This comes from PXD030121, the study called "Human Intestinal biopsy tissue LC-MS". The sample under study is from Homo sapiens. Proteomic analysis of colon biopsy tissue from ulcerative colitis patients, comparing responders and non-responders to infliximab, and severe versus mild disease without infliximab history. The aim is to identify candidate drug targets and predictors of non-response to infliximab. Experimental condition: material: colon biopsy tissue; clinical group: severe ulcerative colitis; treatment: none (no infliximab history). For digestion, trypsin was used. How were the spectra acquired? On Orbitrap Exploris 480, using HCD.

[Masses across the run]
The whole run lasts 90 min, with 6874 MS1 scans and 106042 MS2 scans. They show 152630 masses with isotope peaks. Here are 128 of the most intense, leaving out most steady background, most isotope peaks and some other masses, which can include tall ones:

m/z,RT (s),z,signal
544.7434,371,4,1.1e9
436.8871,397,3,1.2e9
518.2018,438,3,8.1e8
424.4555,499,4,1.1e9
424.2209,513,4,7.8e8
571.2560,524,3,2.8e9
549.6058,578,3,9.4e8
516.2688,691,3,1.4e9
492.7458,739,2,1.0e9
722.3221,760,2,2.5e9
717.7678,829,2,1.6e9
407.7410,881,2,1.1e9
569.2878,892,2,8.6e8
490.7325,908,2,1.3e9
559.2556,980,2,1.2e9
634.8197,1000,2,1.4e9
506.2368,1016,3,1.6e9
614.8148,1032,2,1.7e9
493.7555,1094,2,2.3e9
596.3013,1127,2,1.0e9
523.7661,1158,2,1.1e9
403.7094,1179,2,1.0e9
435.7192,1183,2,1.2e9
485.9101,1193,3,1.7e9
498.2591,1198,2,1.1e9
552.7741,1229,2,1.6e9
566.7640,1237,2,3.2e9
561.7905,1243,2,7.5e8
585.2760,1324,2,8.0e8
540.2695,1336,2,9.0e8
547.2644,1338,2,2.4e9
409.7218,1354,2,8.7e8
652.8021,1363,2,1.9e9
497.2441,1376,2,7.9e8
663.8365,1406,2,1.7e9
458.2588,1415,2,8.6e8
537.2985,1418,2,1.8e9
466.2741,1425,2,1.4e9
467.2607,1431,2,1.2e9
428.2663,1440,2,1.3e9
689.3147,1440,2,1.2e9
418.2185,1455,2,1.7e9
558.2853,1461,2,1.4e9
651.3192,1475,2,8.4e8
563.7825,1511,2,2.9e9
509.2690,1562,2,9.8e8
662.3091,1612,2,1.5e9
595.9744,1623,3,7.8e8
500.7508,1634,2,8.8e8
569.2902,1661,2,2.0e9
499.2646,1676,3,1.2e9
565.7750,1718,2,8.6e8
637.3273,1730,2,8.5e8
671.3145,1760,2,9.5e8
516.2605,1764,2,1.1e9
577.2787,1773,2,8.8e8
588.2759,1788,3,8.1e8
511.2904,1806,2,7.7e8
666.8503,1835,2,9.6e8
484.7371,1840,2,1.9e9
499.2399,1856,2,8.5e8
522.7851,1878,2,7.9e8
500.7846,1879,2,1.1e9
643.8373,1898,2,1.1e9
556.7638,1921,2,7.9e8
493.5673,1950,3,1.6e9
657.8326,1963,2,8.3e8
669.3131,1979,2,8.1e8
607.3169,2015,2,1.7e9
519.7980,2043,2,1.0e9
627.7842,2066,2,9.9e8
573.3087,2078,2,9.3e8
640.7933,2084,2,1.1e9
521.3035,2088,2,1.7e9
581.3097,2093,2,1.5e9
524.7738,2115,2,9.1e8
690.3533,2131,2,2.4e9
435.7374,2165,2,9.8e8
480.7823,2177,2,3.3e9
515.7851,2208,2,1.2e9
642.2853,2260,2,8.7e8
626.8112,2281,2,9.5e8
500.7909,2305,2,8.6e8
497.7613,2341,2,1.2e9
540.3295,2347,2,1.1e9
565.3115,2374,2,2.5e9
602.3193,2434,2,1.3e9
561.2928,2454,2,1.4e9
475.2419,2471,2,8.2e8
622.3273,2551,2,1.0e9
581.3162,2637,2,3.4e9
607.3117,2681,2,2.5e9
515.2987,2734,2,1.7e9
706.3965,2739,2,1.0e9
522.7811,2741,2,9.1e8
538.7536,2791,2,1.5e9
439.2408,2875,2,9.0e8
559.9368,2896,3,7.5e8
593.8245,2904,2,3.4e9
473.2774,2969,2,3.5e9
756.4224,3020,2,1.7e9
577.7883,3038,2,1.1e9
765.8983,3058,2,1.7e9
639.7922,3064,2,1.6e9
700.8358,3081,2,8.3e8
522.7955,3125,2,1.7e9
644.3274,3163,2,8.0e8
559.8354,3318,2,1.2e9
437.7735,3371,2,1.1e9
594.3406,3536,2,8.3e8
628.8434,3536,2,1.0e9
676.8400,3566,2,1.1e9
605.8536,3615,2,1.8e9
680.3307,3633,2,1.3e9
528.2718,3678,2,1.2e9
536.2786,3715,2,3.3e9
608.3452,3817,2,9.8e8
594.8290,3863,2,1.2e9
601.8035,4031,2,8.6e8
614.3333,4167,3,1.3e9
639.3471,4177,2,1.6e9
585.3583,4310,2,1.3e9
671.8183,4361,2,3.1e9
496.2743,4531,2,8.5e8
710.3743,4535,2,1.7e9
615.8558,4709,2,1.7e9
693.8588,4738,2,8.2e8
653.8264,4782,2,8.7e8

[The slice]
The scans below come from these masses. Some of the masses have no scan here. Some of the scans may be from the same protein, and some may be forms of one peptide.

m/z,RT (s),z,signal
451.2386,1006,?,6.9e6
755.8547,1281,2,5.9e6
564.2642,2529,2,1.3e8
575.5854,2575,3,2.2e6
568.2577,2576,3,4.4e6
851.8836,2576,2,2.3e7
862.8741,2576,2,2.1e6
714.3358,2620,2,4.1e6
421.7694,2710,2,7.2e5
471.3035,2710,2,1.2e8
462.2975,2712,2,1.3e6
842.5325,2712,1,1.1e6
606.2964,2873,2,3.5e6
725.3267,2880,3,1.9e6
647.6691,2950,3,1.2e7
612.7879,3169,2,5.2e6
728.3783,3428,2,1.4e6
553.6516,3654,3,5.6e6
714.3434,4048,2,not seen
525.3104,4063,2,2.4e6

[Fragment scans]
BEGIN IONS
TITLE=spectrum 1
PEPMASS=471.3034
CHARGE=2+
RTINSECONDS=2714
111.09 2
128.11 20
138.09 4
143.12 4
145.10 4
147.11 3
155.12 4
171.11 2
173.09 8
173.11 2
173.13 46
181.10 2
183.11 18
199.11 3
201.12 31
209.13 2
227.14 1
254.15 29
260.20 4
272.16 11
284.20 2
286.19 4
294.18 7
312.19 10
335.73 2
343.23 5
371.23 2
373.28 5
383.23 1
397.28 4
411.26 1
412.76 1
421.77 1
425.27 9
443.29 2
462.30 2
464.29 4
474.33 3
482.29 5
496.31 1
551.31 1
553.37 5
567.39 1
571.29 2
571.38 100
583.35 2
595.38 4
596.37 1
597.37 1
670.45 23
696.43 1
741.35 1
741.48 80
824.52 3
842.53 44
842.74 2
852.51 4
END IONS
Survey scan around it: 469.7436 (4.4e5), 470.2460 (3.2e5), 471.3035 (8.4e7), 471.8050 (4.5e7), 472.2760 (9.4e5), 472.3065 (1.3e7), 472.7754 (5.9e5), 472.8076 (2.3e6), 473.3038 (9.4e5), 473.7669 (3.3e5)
What each peak is: y1 (147.11); y2 (260.20); y3 (373.28); y4 (474.33); y5 (571.38); y5++ (286.19); y6 (670.45); y6++ (335.73); y7 (741.48); y8 (842.53); y8++ (421.77); b2 (201.12); b3 (272.16); b4 (371.23); y5-H2O (553.37); y8-H2O (824.52); y8-H2O++ (412.76); b2-H2O (183.11); b3-H2O (254.15); a2 (173.13); a4 (343.23); precursor-H2O++ (462.30); int(AV-CO) (143.12); int(TA-CO) (145.10); int(AV) (171.11); int(TA) (173.09); int(PT-H2O) (181.10); int(PT) (199.11); int(PTL-H2O) (294.18); int(PTL) (312.19); int(VPTL) (411.26); int(PTLL) (425.27)
Likeliest peptide: VTAVPTLLK, probability 99%

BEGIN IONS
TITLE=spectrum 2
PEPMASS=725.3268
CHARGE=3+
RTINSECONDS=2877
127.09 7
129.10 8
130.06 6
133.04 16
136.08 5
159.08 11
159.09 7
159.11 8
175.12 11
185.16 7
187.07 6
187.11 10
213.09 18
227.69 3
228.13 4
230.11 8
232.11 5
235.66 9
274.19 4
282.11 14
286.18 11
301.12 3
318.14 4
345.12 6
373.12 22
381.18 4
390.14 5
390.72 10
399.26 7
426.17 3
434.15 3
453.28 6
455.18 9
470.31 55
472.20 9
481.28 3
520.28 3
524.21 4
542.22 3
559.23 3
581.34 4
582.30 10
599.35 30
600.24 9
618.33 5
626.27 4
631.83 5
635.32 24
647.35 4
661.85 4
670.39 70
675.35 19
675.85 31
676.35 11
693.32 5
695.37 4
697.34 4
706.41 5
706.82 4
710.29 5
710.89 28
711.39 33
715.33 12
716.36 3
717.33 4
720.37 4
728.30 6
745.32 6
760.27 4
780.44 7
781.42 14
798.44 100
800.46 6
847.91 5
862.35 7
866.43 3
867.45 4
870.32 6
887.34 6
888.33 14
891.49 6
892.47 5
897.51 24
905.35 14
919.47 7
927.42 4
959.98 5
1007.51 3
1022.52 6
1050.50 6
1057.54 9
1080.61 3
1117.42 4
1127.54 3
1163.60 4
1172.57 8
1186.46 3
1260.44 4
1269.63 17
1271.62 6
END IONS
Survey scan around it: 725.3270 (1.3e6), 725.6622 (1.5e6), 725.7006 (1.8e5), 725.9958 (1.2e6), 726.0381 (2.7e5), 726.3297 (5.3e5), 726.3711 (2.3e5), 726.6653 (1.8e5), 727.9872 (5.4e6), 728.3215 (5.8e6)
What each peak is: y1 (175.12); y2 (274.19); y4 (470.31); y4++ (235.66); y5 (599.35); y6 (670.39); y7 (798.44); y8 (897.51); y9 (1057.54); y10 (1172.57); y11 (1269.63); y11++ (635.32); y12++ (715.33); b2 (187.07); b4 (301.12); b7 (745.32); b8 (905.35); b10 (1117.42); b10++ (559.23); y4-NH3 (453.28); y5-H2O (581.34); y7-H2O (780.44); y7-NH3 (781.42); y7-H2O++ (390.72); y12-NH3++ (706.82); b5-NH3 (455.18); b6-NH3 (542.22); b7-NH3 (728.30); b8-H2O (887.34); b8-NH3 (888.33); b11-NH3 (1260.44); a2 (159.08); a7 (717.33); int(PD) (213.09); int(VQ) (228.13); int(C(cam)PD) (373.12); int(SWC(cam)) (434.15); int(PDC(cam)VQ) (600.24); C(cam) immonium (133.04); W immonium (159.09)
Likeliest peptide: DAGGK(carb)SWC(cam)PDC(cam)VQAEPVVR, probability 85% or another sequence or form, probability 15%

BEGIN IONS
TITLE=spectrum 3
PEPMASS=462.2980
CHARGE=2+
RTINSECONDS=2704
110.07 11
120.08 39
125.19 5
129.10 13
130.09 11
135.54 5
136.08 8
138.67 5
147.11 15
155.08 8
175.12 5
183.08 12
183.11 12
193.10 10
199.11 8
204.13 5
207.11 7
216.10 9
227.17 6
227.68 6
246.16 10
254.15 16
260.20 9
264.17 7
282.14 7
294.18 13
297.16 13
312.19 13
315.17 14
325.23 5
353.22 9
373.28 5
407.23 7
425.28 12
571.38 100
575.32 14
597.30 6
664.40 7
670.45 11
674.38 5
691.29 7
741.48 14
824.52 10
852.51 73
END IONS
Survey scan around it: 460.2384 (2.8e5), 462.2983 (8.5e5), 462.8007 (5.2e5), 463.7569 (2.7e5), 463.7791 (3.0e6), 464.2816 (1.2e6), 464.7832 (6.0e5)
Relative to scan 1, this peptide measures about 18.01 Da lighter. Recurring here: scan 1's y1, y2, y3, y5, y6 and y7. Moved by the same mass: that scan's b2 to 183.11, b3 to 254.15, b4 to 353.22, y8 to 824.52.
What each peak is: y1 (147.11); y2 (260.20); y3 (373.28); y5 (571.38); y6 (670.45); y7 (741.48); y8 (824.52); b2 (183.11); b3 (254.15); b4 (353.22); b7 (664.40); y1-H2O (129.10); y1-NH3 (130.09); int(PTL-H2O) (294.18); int(PTL) (312.19); int(PTLL) (425.28)
Likeliest peptide: VT(-h2o)AVPTLLK, probability 90%

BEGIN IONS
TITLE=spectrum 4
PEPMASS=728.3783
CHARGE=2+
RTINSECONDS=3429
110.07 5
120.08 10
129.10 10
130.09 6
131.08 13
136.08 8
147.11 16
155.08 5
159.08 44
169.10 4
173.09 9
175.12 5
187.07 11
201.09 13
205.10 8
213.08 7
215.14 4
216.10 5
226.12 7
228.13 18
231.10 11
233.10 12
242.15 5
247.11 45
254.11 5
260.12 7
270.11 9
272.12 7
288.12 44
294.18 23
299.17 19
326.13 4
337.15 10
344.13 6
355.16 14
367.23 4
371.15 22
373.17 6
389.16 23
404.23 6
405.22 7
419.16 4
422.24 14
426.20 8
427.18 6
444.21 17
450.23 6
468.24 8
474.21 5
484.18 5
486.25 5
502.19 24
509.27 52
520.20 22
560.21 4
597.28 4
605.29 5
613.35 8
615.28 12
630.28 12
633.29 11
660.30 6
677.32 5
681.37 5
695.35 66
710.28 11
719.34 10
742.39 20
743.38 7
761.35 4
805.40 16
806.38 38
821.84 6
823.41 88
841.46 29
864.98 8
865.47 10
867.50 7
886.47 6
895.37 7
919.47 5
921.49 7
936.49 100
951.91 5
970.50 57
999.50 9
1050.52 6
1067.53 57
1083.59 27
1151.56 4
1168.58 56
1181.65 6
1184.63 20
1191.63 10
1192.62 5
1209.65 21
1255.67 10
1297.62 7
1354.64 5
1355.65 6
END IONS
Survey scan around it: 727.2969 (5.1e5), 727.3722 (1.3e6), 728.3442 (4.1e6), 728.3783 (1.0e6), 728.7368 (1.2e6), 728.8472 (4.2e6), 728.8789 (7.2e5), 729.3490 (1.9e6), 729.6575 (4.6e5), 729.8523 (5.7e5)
What each peak is: y2 (247.11); y5 (613.35); y6 (742.39); y7 (841.46); y8 (970.50); y9 (1083.59); y10 (1184.63); y11 (1255.67); b2 (201.09); b3 (272.12); b4 (373.17); b5 (486.25); b9 (999.50); b11 (1209.65); b3-H2O (254.11); b4-H2O (355.16); b5-H2O (468.24); b11-H2O (1191.63); b11-NH3 (1192.62); a2 (173.09); a11 (1181.65)
Likeliest peptide: EAATLEVERPLPM, probability 99%

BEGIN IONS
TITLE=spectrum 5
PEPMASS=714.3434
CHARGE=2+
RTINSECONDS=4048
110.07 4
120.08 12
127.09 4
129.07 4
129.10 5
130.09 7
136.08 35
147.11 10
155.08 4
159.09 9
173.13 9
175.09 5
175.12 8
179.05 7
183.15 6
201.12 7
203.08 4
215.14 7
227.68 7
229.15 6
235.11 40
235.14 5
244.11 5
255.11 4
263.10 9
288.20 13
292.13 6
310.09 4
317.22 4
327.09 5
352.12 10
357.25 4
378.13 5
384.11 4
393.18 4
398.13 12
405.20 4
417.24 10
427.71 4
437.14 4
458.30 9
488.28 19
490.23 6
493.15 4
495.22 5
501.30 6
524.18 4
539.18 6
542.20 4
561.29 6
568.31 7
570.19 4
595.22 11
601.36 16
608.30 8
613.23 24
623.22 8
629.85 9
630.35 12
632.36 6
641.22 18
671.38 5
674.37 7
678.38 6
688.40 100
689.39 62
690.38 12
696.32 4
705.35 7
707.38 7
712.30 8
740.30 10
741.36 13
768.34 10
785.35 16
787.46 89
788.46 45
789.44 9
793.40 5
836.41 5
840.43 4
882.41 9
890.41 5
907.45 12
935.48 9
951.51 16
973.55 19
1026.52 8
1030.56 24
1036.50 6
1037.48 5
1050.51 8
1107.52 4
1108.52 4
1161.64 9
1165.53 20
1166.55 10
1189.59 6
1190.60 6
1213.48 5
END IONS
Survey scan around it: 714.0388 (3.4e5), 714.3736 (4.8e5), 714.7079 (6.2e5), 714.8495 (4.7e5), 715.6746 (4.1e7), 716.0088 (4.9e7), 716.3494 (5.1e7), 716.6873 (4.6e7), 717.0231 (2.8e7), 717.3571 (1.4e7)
What each peak is: y1 (175.12); y2 (288.20); y3 (417.24); y4 (488.28); y5 (601.36); y6 (688.40); y7 (787.46); y8 (973.55); y9 (1030.56); b2 (129.07); b5 (398.13); b7 (641.22); b8 (740.30); y6-NH3 (671.38); b6-H2O (437.14); b7-H2O (623.22); a7 (613.23); a8 (712.30); precursor-H2O++ (705.35); int(GD(-h2o)GD) (327.09); W immonium (159.09)
Likeliest peptide: AGD(-h2o)GDGWVSLAELR, probability 45% or AGDGD(-h2o)GWVSLAELR, probability 40%

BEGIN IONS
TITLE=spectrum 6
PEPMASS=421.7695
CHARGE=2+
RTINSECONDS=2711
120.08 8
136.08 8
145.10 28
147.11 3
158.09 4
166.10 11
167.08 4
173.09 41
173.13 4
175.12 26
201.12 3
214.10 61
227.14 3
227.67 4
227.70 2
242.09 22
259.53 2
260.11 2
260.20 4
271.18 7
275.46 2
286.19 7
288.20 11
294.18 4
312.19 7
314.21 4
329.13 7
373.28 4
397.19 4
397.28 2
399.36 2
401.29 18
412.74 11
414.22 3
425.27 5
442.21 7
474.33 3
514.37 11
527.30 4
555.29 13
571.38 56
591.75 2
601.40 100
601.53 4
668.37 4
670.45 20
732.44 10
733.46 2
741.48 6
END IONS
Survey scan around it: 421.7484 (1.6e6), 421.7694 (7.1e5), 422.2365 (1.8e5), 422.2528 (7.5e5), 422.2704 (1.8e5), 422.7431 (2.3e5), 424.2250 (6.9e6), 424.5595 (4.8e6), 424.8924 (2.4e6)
Against scan 1, this peptide measures about 99.07 Da lighter. The two peak together, so the shorter may have broken off the longer in the ion source. Shared peaks include scan 1's y1, y2, y3, y4, y5, y5++, y6 and y7. Moved by the same mass: scan 1's b3 to 173.09 (b2 here).
What each peak is: y1 (147.11); y2 (260.20); y3 (373.28); y4 (474.33); y5 (571.38); y5++ (286.19); y6 (670.45); y7 (741.48); b2 (173.09); a2 (145.10); int(PTL-H2O) (294.18); int(PTL) (312.19); int(PTLL) (425.27)
Likeliest peptide: TAVPTLLK, probability 99%

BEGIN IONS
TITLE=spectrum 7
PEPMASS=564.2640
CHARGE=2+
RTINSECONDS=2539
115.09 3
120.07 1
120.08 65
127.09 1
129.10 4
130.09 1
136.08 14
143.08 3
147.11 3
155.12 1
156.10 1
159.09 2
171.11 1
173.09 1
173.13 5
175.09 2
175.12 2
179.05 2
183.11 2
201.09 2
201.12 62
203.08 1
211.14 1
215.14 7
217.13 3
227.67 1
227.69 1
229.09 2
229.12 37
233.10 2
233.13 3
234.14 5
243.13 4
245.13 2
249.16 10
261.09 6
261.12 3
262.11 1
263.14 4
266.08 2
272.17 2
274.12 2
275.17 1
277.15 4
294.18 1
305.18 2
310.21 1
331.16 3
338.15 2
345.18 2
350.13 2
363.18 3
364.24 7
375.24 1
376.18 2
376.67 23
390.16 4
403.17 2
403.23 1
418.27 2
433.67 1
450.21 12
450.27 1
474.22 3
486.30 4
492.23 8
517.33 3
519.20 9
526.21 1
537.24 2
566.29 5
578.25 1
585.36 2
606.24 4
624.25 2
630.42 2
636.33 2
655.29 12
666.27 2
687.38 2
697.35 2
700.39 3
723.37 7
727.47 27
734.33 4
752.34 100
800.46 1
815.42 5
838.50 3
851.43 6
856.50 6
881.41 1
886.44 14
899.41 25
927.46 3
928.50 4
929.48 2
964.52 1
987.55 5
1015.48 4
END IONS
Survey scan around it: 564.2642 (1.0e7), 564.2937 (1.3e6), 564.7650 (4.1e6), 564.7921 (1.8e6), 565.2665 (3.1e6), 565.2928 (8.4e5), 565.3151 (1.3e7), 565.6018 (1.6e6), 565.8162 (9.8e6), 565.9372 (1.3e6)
What each peak is: y1 (147.11); y2 (234.14); y3 (363.18); y4 (492.23); y5 (655.29); y6 (752.34); y6++ (376.67); y7 (899.41); y7++ (450.21); b2 (229.12); b3 (376.18); y1-H2O (129.10); y1-NH3 (130.09); y3-H2O (345.18); y4-H2O (474.22); y6-H2O (734.33); y7-H2O (881.41); a2 (201.12); int(FP-CO) (217.13); int(PY-CO) (233.13); int(FP) (245.13); int(PY) (261.12); int(PYE) (390.16); int(PYEE) (519.20); int(PYEES) (606.24); F immonium (120.08); Y immonium (136.08)
Likeliest peptide: DLFPYEESK, probability 99%
Another precursor seems to contribute: LEYSNFSIR (2+), giving y1 (175.12); b2 (243.13); y3 (375.24); y6 (723.37); y7 (886.44); y8 (1015.48)

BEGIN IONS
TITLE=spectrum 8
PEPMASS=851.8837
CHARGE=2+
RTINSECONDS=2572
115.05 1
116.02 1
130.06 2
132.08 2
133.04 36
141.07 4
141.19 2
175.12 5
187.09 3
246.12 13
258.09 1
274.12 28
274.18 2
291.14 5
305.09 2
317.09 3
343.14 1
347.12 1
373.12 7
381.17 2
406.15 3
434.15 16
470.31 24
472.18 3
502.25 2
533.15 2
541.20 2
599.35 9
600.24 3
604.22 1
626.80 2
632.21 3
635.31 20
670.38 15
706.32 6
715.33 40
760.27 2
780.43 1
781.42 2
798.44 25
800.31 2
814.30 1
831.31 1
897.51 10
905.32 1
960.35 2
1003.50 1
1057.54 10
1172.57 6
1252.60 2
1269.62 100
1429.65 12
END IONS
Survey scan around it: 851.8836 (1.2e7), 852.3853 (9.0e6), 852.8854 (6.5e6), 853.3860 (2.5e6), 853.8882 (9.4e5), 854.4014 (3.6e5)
Relative to scan 2, the neutral mass is about 471.21 Da lighter. Shared peaks include that scan's y6, y7, y8, y9, y10, y11, y11++ and y12++. Shifted by that mass: scan 2's b7 to 274.12 (b2 here), b8 to 434.15 (b3 here).
What each peak is: y1 (175.12); y2 (274.18); y4 (470.31); y5 (599.35); y6 (670.38); y7 (798.44); y8 (897.51); y9 (1057.54); y10 (1172.57); y11 (1269.62); y11++ (635.31); y12 (1429.65); y12++ (715.33); b2 (274.12); b3 (434.15); b7 (905.32); y7-H2O (780.43); y7-NH3 (781.42); y11-NH3 (1252.60); y11-NH3++ (626.80); y12-H2O++ (706.32); a2 (246.12); a3 (406.15); int(C(cam)P) (258.09); int(WC(cam)) (347.12); int(C(cam)PD) (373.12); int(PDC(cam)V) (472.18); int(C(cam)PDC(cam)) (533.15); int(PDC(cam)VQ) (600.24); C(cam) immonium (133.04)
Likeliest peptide: SWC(cam)PDC(cam)VQAEPVVR, probability 99%

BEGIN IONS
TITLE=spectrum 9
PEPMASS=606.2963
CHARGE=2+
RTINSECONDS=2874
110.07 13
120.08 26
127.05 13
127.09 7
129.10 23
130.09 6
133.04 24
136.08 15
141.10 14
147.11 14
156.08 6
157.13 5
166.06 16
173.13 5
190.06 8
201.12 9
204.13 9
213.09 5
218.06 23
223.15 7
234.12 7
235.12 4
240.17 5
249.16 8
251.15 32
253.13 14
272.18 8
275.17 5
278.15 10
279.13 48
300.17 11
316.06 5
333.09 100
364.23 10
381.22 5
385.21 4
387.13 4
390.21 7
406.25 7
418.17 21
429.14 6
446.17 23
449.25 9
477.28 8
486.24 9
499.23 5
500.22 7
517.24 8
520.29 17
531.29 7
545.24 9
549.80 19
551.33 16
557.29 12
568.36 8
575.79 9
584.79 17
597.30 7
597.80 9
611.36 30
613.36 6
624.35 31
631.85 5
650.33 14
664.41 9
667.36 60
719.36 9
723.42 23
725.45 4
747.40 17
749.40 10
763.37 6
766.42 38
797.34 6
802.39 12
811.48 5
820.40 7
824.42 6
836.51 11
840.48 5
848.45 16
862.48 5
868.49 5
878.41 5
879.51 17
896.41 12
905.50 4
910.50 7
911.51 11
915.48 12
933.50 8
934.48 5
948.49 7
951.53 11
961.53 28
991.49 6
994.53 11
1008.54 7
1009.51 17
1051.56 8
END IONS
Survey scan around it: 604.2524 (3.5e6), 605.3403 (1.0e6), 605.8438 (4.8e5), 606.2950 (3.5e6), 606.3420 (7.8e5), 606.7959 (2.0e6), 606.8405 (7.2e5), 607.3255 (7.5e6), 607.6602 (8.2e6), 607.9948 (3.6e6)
What each peak is: y1 (147.11); y2 (278.15); y3 (449.25); y4 (520.29); y5 (667.36); y6 (766.42); y7 (879.51); y8 (994.53); y9 (1051.56); b2 (218.06); b3 (333.09); b4 (446.17); b5 (545.24); y1-H2O (129.10); y1-NH3 (130.09); y5-NH3 (650.33); y6-NH3 (749.40); y7-NH3 (862.48); a1 (133.04); a2 (190.06); a4 (418.17); a5 (517.24); int(GDLV) (385.21); int(FAK(carb)) (390.21); F immonium (120.08)
Likeliest peptide: C(cam)GDLVFAK(carb)MK, probability 85% or another sequence or form, probability 15%

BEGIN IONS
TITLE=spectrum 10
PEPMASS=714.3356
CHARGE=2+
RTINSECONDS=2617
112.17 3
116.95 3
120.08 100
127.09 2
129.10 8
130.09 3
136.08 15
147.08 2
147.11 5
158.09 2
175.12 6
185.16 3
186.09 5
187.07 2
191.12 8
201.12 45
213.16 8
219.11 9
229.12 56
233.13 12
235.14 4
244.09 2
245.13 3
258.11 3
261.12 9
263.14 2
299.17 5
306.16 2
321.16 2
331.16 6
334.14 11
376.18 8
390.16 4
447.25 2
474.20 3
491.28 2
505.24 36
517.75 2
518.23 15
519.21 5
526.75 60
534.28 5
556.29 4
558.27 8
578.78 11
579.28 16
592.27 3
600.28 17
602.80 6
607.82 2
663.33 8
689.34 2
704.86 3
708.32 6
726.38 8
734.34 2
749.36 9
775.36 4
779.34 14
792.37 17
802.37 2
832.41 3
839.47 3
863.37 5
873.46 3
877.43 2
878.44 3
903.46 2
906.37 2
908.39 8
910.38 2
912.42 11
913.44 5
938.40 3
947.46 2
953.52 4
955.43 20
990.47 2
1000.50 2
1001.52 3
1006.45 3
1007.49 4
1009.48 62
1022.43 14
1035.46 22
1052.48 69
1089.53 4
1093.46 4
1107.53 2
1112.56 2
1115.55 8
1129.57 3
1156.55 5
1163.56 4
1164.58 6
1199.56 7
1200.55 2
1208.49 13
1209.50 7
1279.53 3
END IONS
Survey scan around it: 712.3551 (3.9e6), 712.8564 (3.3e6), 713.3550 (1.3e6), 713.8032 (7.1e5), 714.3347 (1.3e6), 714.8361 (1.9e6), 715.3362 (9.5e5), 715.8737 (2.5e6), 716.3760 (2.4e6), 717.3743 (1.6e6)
Relative to scan 7, this peptide measures about 300.14 Da heavier. Recurring here: that scan's b2, b3 and y1. Moved by the same mass: scan 7's y2 to 534.28 (y4 here), y3 to 663.33 (y5 here), y4 to 792.37 (y6 here), y5 to 955.43 (y7 here), y6 to 1052.48 (y8 here).
What each peak is: y1 (147.11); y3 (447.25); y4 (534.28); y5 (663.33); y6 (792.37); y7 (955.43); y8 (1052.48); y8++ (526.75); y9 (1199.56); y9++ (600.28); b2 (229.12); b3 (376.18); y1-H2O (129.10); y1-NH3 (130.09); y7-NH3 (938.40); y8-NH3 (1035.46); y8-H2O++ (517.75); y8-NH3++ (518.23); a2 (201.12); int(PY-CO) (233.13); int(FP) (245.13); int(PY) (261.12); int(PYE) (390.16); F immonium (120.08); Y immonium (136.08)
Likeliest peptide: DLFPYEESK(carb)EK, probability 90%

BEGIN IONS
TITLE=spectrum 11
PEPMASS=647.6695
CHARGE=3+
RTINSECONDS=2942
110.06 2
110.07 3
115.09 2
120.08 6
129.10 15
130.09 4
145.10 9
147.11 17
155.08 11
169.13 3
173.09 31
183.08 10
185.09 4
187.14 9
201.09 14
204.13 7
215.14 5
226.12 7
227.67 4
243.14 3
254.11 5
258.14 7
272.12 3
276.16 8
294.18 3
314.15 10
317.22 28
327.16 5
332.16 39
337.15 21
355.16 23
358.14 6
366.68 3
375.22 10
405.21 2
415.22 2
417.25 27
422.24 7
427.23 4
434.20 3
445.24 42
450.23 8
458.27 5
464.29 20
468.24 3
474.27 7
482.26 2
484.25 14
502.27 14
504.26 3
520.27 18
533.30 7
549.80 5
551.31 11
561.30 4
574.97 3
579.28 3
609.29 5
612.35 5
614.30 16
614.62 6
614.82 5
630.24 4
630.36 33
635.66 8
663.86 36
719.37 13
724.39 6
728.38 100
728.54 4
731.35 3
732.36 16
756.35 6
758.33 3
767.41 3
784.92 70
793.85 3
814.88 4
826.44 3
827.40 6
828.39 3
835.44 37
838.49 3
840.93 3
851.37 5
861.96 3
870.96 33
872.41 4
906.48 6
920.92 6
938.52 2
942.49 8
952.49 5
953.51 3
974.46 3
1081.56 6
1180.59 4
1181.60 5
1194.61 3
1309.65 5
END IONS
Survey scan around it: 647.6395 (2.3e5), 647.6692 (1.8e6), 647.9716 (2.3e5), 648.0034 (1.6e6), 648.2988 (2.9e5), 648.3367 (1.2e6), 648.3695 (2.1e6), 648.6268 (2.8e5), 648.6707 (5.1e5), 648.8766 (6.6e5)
Against scan 4, this peptide measures about 485.24 Da heavier. The peaks in common include scan 4's b2 and b3. Moved by the same mass: that scan's y2 to 732.36 (y6 here).
What each peak is: y1 (147.11); y2 (276.16); y3 (375.22); y4 (504.26); y6 (732.36); y6++ (366.68); y8 (942.49); y9++ (549.80); y11++ (663.86); y12++ (728.38); y13++ (784.92); y14++ (835.44); y15++ (870.96); y16++ (906.48); b2 (201.09); b3 (272.12); b13++ (719.37); y1-H2O (129.10); y1-NH3 (130.09); y2-H2O (258.14); y9-NH3 (1081.56); y14-H2O++ (826.44); y15-H2O++ (861.96); b2-H2O (183.08); b3-H2O (254.11); b4-H2O (355.16); b5-H2O (468.24); a2 (173.09); int(TL-CO) (187.14); int(TL) (215.14); int(LE) (243.14); int(PME) (358.14); int(ATLE) (415.22)
Likeliest peptide: EAATLEVERPLPMEVEK, probability 99%

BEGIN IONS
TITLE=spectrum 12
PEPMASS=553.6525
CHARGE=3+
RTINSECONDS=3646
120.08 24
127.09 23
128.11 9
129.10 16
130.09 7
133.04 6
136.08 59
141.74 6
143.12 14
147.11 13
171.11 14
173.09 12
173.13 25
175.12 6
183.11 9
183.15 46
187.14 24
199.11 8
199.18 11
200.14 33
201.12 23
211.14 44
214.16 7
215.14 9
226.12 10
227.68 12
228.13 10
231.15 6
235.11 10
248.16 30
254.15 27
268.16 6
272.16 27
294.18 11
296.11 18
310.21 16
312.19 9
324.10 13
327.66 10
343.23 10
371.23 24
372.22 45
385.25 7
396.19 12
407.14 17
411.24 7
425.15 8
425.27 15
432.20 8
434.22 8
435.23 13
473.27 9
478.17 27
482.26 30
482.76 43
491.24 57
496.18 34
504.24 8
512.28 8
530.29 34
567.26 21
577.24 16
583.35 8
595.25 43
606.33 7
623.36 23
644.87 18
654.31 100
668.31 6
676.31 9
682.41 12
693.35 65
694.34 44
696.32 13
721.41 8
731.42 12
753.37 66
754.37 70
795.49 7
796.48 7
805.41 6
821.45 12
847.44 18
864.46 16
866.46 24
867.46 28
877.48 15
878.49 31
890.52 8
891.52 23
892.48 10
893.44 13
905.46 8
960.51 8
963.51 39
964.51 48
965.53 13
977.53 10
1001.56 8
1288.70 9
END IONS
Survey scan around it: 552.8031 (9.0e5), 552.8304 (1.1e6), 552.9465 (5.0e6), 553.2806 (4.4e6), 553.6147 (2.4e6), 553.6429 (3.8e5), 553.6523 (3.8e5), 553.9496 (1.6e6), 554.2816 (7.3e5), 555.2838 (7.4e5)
Compared with scan 1, the neutral mass is about 717.34 Da heavier. Shared peaks include scan 1's b2, b3, b4 and y1. Moved by the same mass, divided by the ion's charge: that scan's y2 to 977.53 (y8 here), y5 to 1288.70 (y11 here), y5++ to 644.87 (y11++ here).
What each peak is: y1 (147.11); y3 (372.22); y4 (473.27); y5 (530.29); y6 (693.35); y7 (864.46); y8 (977.53); y11 (1288.70); y11++ (644.87); b2 (201.12); b3 (272.16); b4 (371.23); b7 (682.41); b8 (795.49); y1-H2O (129.10); y1-NH3 (130.09); y4-H2O++ (228.13); y5-H2O (512.28); y7-NH3 (847.44); y8-NH3 (960.51); y13-NH3++ (721.41); b2-H2O (183.11); b3-H2O (254.15); a2 (173.13); a4 (343.23); int(AVP) (268.16); int(PTL-H2O) (294.18); int(PTL) (312.19); int(PTLL) (425.27); Y immonium (136.08)
Likeliest peptide: VTAVPTLLK(carb)YGTPQK, probability 90%

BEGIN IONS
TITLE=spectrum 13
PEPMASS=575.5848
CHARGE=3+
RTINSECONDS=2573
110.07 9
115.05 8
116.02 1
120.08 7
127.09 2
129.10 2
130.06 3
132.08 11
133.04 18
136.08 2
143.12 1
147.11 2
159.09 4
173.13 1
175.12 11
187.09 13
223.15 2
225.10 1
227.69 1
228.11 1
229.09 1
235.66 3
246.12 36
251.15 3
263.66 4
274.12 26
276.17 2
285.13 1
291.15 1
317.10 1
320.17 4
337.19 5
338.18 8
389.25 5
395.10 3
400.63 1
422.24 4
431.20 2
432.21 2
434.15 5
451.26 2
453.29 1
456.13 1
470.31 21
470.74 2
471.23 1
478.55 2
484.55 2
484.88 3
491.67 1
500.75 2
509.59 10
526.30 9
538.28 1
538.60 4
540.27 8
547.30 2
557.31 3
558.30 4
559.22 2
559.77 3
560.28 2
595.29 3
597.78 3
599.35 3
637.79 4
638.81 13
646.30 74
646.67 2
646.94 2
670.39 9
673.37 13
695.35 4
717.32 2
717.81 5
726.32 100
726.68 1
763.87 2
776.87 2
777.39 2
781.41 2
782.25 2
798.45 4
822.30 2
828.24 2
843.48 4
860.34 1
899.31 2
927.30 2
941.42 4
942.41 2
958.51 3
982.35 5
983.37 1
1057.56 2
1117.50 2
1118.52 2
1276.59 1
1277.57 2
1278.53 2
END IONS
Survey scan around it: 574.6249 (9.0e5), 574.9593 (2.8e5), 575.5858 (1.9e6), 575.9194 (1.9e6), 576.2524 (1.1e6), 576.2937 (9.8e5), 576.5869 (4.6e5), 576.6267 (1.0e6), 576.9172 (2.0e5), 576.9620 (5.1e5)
Against scan 8, this peptide measures about 21.98 Da heavier. Recurring here: scan 8's b2, b3, y1, y4, y5, y6 and y7. Moved by the same mass, divided by the ion's charge: scan 8's b7 to 927.30, y11++ to 646.30, y12++ to 726.32.
What each peak is: y1 (175.12); y4 (470.31); y4++ (235.66); y5 (599.35); y6 (670.39); y7 (798.45); y10++ (597.78); y11++ (646.30); y12++ (726.32); y12+++ (484.55); b2 (274.12); b3 (434.15); b6 (828.24); b7 (927.30); y7-NH3 (781.41); y11-NH3++ (637.79); y12-H2O++ (717.32); y12-NH3++ (717.81); a2 (246.12); a7 (899.31); int(C(cam)PD(na)) (395.10); C(cam) immonium (133.04); W immonium (159.09); y12+++ iso1 (484.88)
Likeliest peptide: SWC(cam)PDC(cam)VQAEPVVR with a sodium ion in place of a proton (+21.982 Da); the site is not settled, probability 90%

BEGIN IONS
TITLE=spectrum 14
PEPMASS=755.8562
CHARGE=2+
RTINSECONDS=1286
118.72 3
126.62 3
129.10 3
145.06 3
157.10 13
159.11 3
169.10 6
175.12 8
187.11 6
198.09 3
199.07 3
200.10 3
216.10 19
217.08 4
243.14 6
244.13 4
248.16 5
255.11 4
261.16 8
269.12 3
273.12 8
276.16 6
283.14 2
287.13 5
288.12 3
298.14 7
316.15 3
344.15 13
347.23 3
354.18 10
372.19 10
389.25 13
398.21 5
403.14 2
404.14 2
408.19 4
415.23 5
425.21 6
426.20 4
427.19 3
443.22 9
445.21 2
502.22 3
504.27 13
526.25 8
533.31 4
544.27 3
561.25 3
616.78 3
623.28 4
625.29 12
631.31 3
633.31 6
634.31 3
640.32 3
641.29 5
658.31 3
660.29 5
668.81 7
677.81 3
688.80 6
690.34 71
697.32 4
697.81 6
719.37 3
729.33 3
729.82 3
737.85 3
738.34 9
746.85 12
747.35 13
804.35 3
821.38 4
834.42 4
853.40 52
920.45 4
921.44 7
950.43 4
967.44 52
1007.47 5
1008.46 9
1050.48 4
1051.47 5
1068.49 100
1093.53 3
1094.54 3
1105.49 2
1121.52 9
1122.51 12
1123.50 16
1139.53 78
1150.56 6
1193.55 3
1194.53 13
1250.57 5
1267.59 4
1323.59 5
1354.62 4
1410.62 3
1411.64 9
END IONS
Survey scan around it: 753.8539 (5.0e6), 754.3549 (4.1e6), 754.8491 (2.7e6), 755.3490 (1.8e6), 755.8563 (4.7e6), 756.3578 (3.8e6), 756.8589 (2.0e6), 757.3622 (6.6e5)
What each peak is: y1 (175.12); y2 (276.16); y3 (389.25); y4 (504.27); y5 (633.31); y6 (690.34); y7 (853.40); y8 (967.44); y9 (1068.49); y10 (1139.53); y11 (1267.59); y12 (1354.62); y12++ (677.81); y13 (1411.64); b2 (157.10); b3 (244.13); b4 (372.19); b5 (443.22); b6 (544.27); b7 (658.31); b8 (821.38); y8-NH3 (950.43); y9-H2O (1050.48); y9-NH3 (1051.47); y10-H2O (1121.52); y10-NH3 (1122.51); y11-NH3 (1250.57); y11-H2O++ (625.29); y12-H2O++ (668.81); y13-H2O++ (697.32); y13-NH3++ (697.81); b4-H2O (354.18); b5-H2O (425.21); b5-NH3 (426.20); b6-H2O (526.25); b7-NH3 (641.29); b8-NH3 (804.35); a2 (129.10); a5 (415.23); precursor-H2O++ (746.85); precursor-NH3++ (747.35); int(GS) (145.06); int(SQ-H2O) (198.09); int(QA) (200.10); int(SQ) (216.10); int(GSQ-H2O) (255.11); int(SQA-H2O) (269.12); int(GSQ) (273.12); int(SQA) (287.13); int(GSQA) (344.15)
Likeliest peptide: VGSQATNYGEDLTR, probability 99%

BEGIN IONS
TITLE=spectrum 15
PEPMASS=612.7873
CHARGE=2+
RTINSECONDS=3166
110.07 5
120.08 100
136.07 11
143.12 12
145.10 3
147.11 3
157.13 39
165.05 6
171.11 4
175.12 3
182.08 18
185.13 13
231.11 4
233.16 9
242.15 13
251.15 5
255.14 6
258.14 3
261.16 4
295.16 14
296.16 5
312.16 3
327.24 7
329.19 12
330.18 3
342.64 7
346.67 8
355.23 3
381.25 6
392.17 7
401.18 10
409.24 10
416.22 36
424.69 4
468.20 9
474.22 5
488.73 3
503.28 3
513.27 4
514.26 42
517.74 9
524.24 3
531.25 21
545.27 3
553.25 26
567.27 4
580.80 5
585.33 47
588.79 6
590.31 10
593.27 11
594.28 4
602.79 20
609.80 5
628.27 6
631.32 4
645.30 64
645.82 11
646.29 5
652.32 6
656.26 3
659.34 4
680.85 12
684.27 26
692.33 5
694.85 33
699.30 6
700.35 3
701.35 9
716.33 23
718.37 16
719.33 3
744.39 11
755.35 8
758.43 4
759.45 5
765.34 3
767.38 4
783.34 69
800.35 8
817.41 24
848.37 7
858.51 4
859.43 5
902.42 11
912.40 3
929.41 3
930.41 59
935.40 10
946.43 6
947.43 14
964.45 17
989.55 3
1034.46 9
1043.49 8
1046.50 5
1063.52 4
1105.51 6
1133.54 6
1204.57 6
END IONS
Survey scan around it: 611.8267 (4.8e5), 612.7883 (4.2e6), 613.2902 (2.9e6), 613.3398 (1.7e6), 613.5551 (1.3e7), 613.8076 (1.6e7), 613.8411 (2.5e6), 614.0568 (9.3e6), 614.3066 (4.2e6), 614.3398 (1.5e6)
What each peak is: y1 (182.08); y2 (295.16); b2 (251.15); b5 (524.24); b6 (684.27); b6++ (342.64); b7 (783.34); b7++ (392.17); b8 (930.41); b9 (1043.49); b8-H2O (912.40); a7 (755.35); a8 (902.42); H immonium (110.07); F immonium (120.08); Y immonium (136.07)
Likeliest peptide: HISEGC(cam)VFIY, probability 99%

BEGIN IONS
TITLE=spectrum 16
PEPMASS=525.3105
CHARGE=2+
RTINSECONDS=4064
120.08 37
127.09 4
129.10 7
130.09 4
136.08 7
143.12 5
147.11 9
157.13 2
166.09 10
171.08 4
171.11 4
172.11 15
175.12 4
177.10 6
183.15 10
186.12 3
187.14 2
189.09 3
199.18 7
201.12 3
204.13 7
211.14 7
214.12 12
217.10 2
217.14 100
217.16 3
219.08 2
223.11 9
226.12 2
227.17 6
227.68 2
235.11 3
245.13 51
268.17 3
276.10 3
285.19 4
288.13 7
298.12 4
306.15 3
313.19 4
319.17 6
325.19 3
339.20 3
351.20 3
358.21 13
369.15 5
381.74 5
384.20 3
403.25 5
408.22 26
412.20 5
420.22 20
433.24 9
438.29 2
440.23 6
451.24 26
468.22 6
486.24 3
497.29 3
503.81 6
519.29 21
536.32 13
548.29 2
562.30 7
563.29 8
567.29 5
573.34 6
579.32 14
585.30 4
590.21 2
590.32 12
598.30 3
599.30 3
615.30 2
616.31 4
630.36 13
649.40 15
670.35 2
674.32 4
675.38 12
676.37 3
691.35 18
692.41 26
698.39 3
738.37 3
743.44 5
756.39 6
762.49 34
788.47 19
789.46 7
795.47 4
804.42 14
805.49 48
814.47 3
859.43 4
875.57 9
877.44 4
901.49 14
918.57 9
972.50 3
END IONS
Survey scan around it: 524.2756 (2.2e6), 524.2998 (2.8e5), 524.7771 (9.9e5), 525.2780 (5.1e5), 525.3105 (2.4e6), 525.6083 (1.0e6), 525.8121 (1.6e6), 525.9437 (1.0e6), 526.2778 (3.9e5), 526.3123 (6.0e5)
What each peak is: y1 (147.11); y2 (204.13); y3 (351.20); y4 (408.22); y5 (579.32); y6 (692.41); y7 (805.49); y7++ (403.25); y8 (918.57); b2 (245.13); b3 (358.21); y1-H2O (129.10); y1-NH3 (130.09); y2-H2O (186.12); y5-NH3 (562.30); y6-NH3 (675.38); y7-NH3 (788.47); b5-NH3++ (313.19); a2 (217.14); int(LL-CO) (199.18); int(LL) (227.17); F immonium (120.08)
Likeliest peptide: MLLLK(carb)GFGK, probability 90%

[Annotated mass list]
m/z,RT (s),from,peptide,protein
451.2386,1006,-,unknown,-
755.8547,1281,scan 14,VGSQATNYGEDLTR,RCN3
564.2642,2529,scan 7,DLFPYEESK,HDGF
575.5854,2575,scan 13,SWC(cam)PDC(cam)VQAEPVVR with a sodium ion in place of a proton (+21.982 Da); the site is not settled,TXNDC17
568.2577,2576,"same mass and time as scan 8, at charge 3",SWC(cam)PDC(cam)VQAEPVVR,TXNDC17
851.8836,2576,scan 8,SWC(cam)PDC(cam)VQAEPVVR,TXNDC17
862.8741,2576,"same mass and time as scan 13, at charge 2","SWC(cam)PDC(cam)VQAEPVVR plus a sodium ion in place of a proton (+21.982 Da), site not determined",TXNDC17
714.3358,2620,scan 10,DLFPYEESK(carb)EK,HDGF
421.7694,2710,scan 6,TAVPTLLK,TXNDC17
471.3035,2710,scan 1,VTAVPTLLK,TXNDC17
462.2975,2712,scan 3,VT(-h2o)AVPTLLK,TXNDC17
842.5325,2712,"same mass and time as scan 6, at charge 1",TAVPTLLK,TXNDC17
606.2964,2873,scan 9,C(cam)GDLVFAK(carb)MK,HDGF
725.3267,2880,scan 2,DAGGK(carb)SWC(cam)PDC(cam)VQAEPVVR,TXNDC17
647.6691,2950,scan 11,EAATLEVERPLPMEVEK,HDGF
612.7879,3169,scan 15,HISEGC(cam)VFIY,TXNDC17
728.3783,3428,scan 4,EAATLEVERPLPM,HDGF
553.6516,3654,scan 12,VTAVPTLLK(carb)YGTPQK,TXNDC17
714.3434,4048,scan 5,AGD(-h2o)GDGWVSLAELR (site uncertain),RCN3
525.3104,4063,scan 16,MLLLK(carb)GFGK,PNPO

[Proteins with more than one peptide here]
- Scans 1, 2, 3, 6, 8, 12, 13 and 15: 6 peptides of Thioredoxin domain-containing protein 17 (TXNDC17, Q9BRA2). These scans cover residues 36-54, 59-68 and 90-104 of its 123 residues.
- Scans 4, 7, 9, 10 and 11: 5 peptides of Hepatoma-derived growth factor (HDGF, P51858). These scans cover residues 12-21, 62-72 and 181-197 of its 240 residues.
- Scans 5 and 14: 2 peptides of Reticulocalbin-3 (RCN3, Q96D15). These scans cover residues 90-103 and 310-323 of its 328 residues.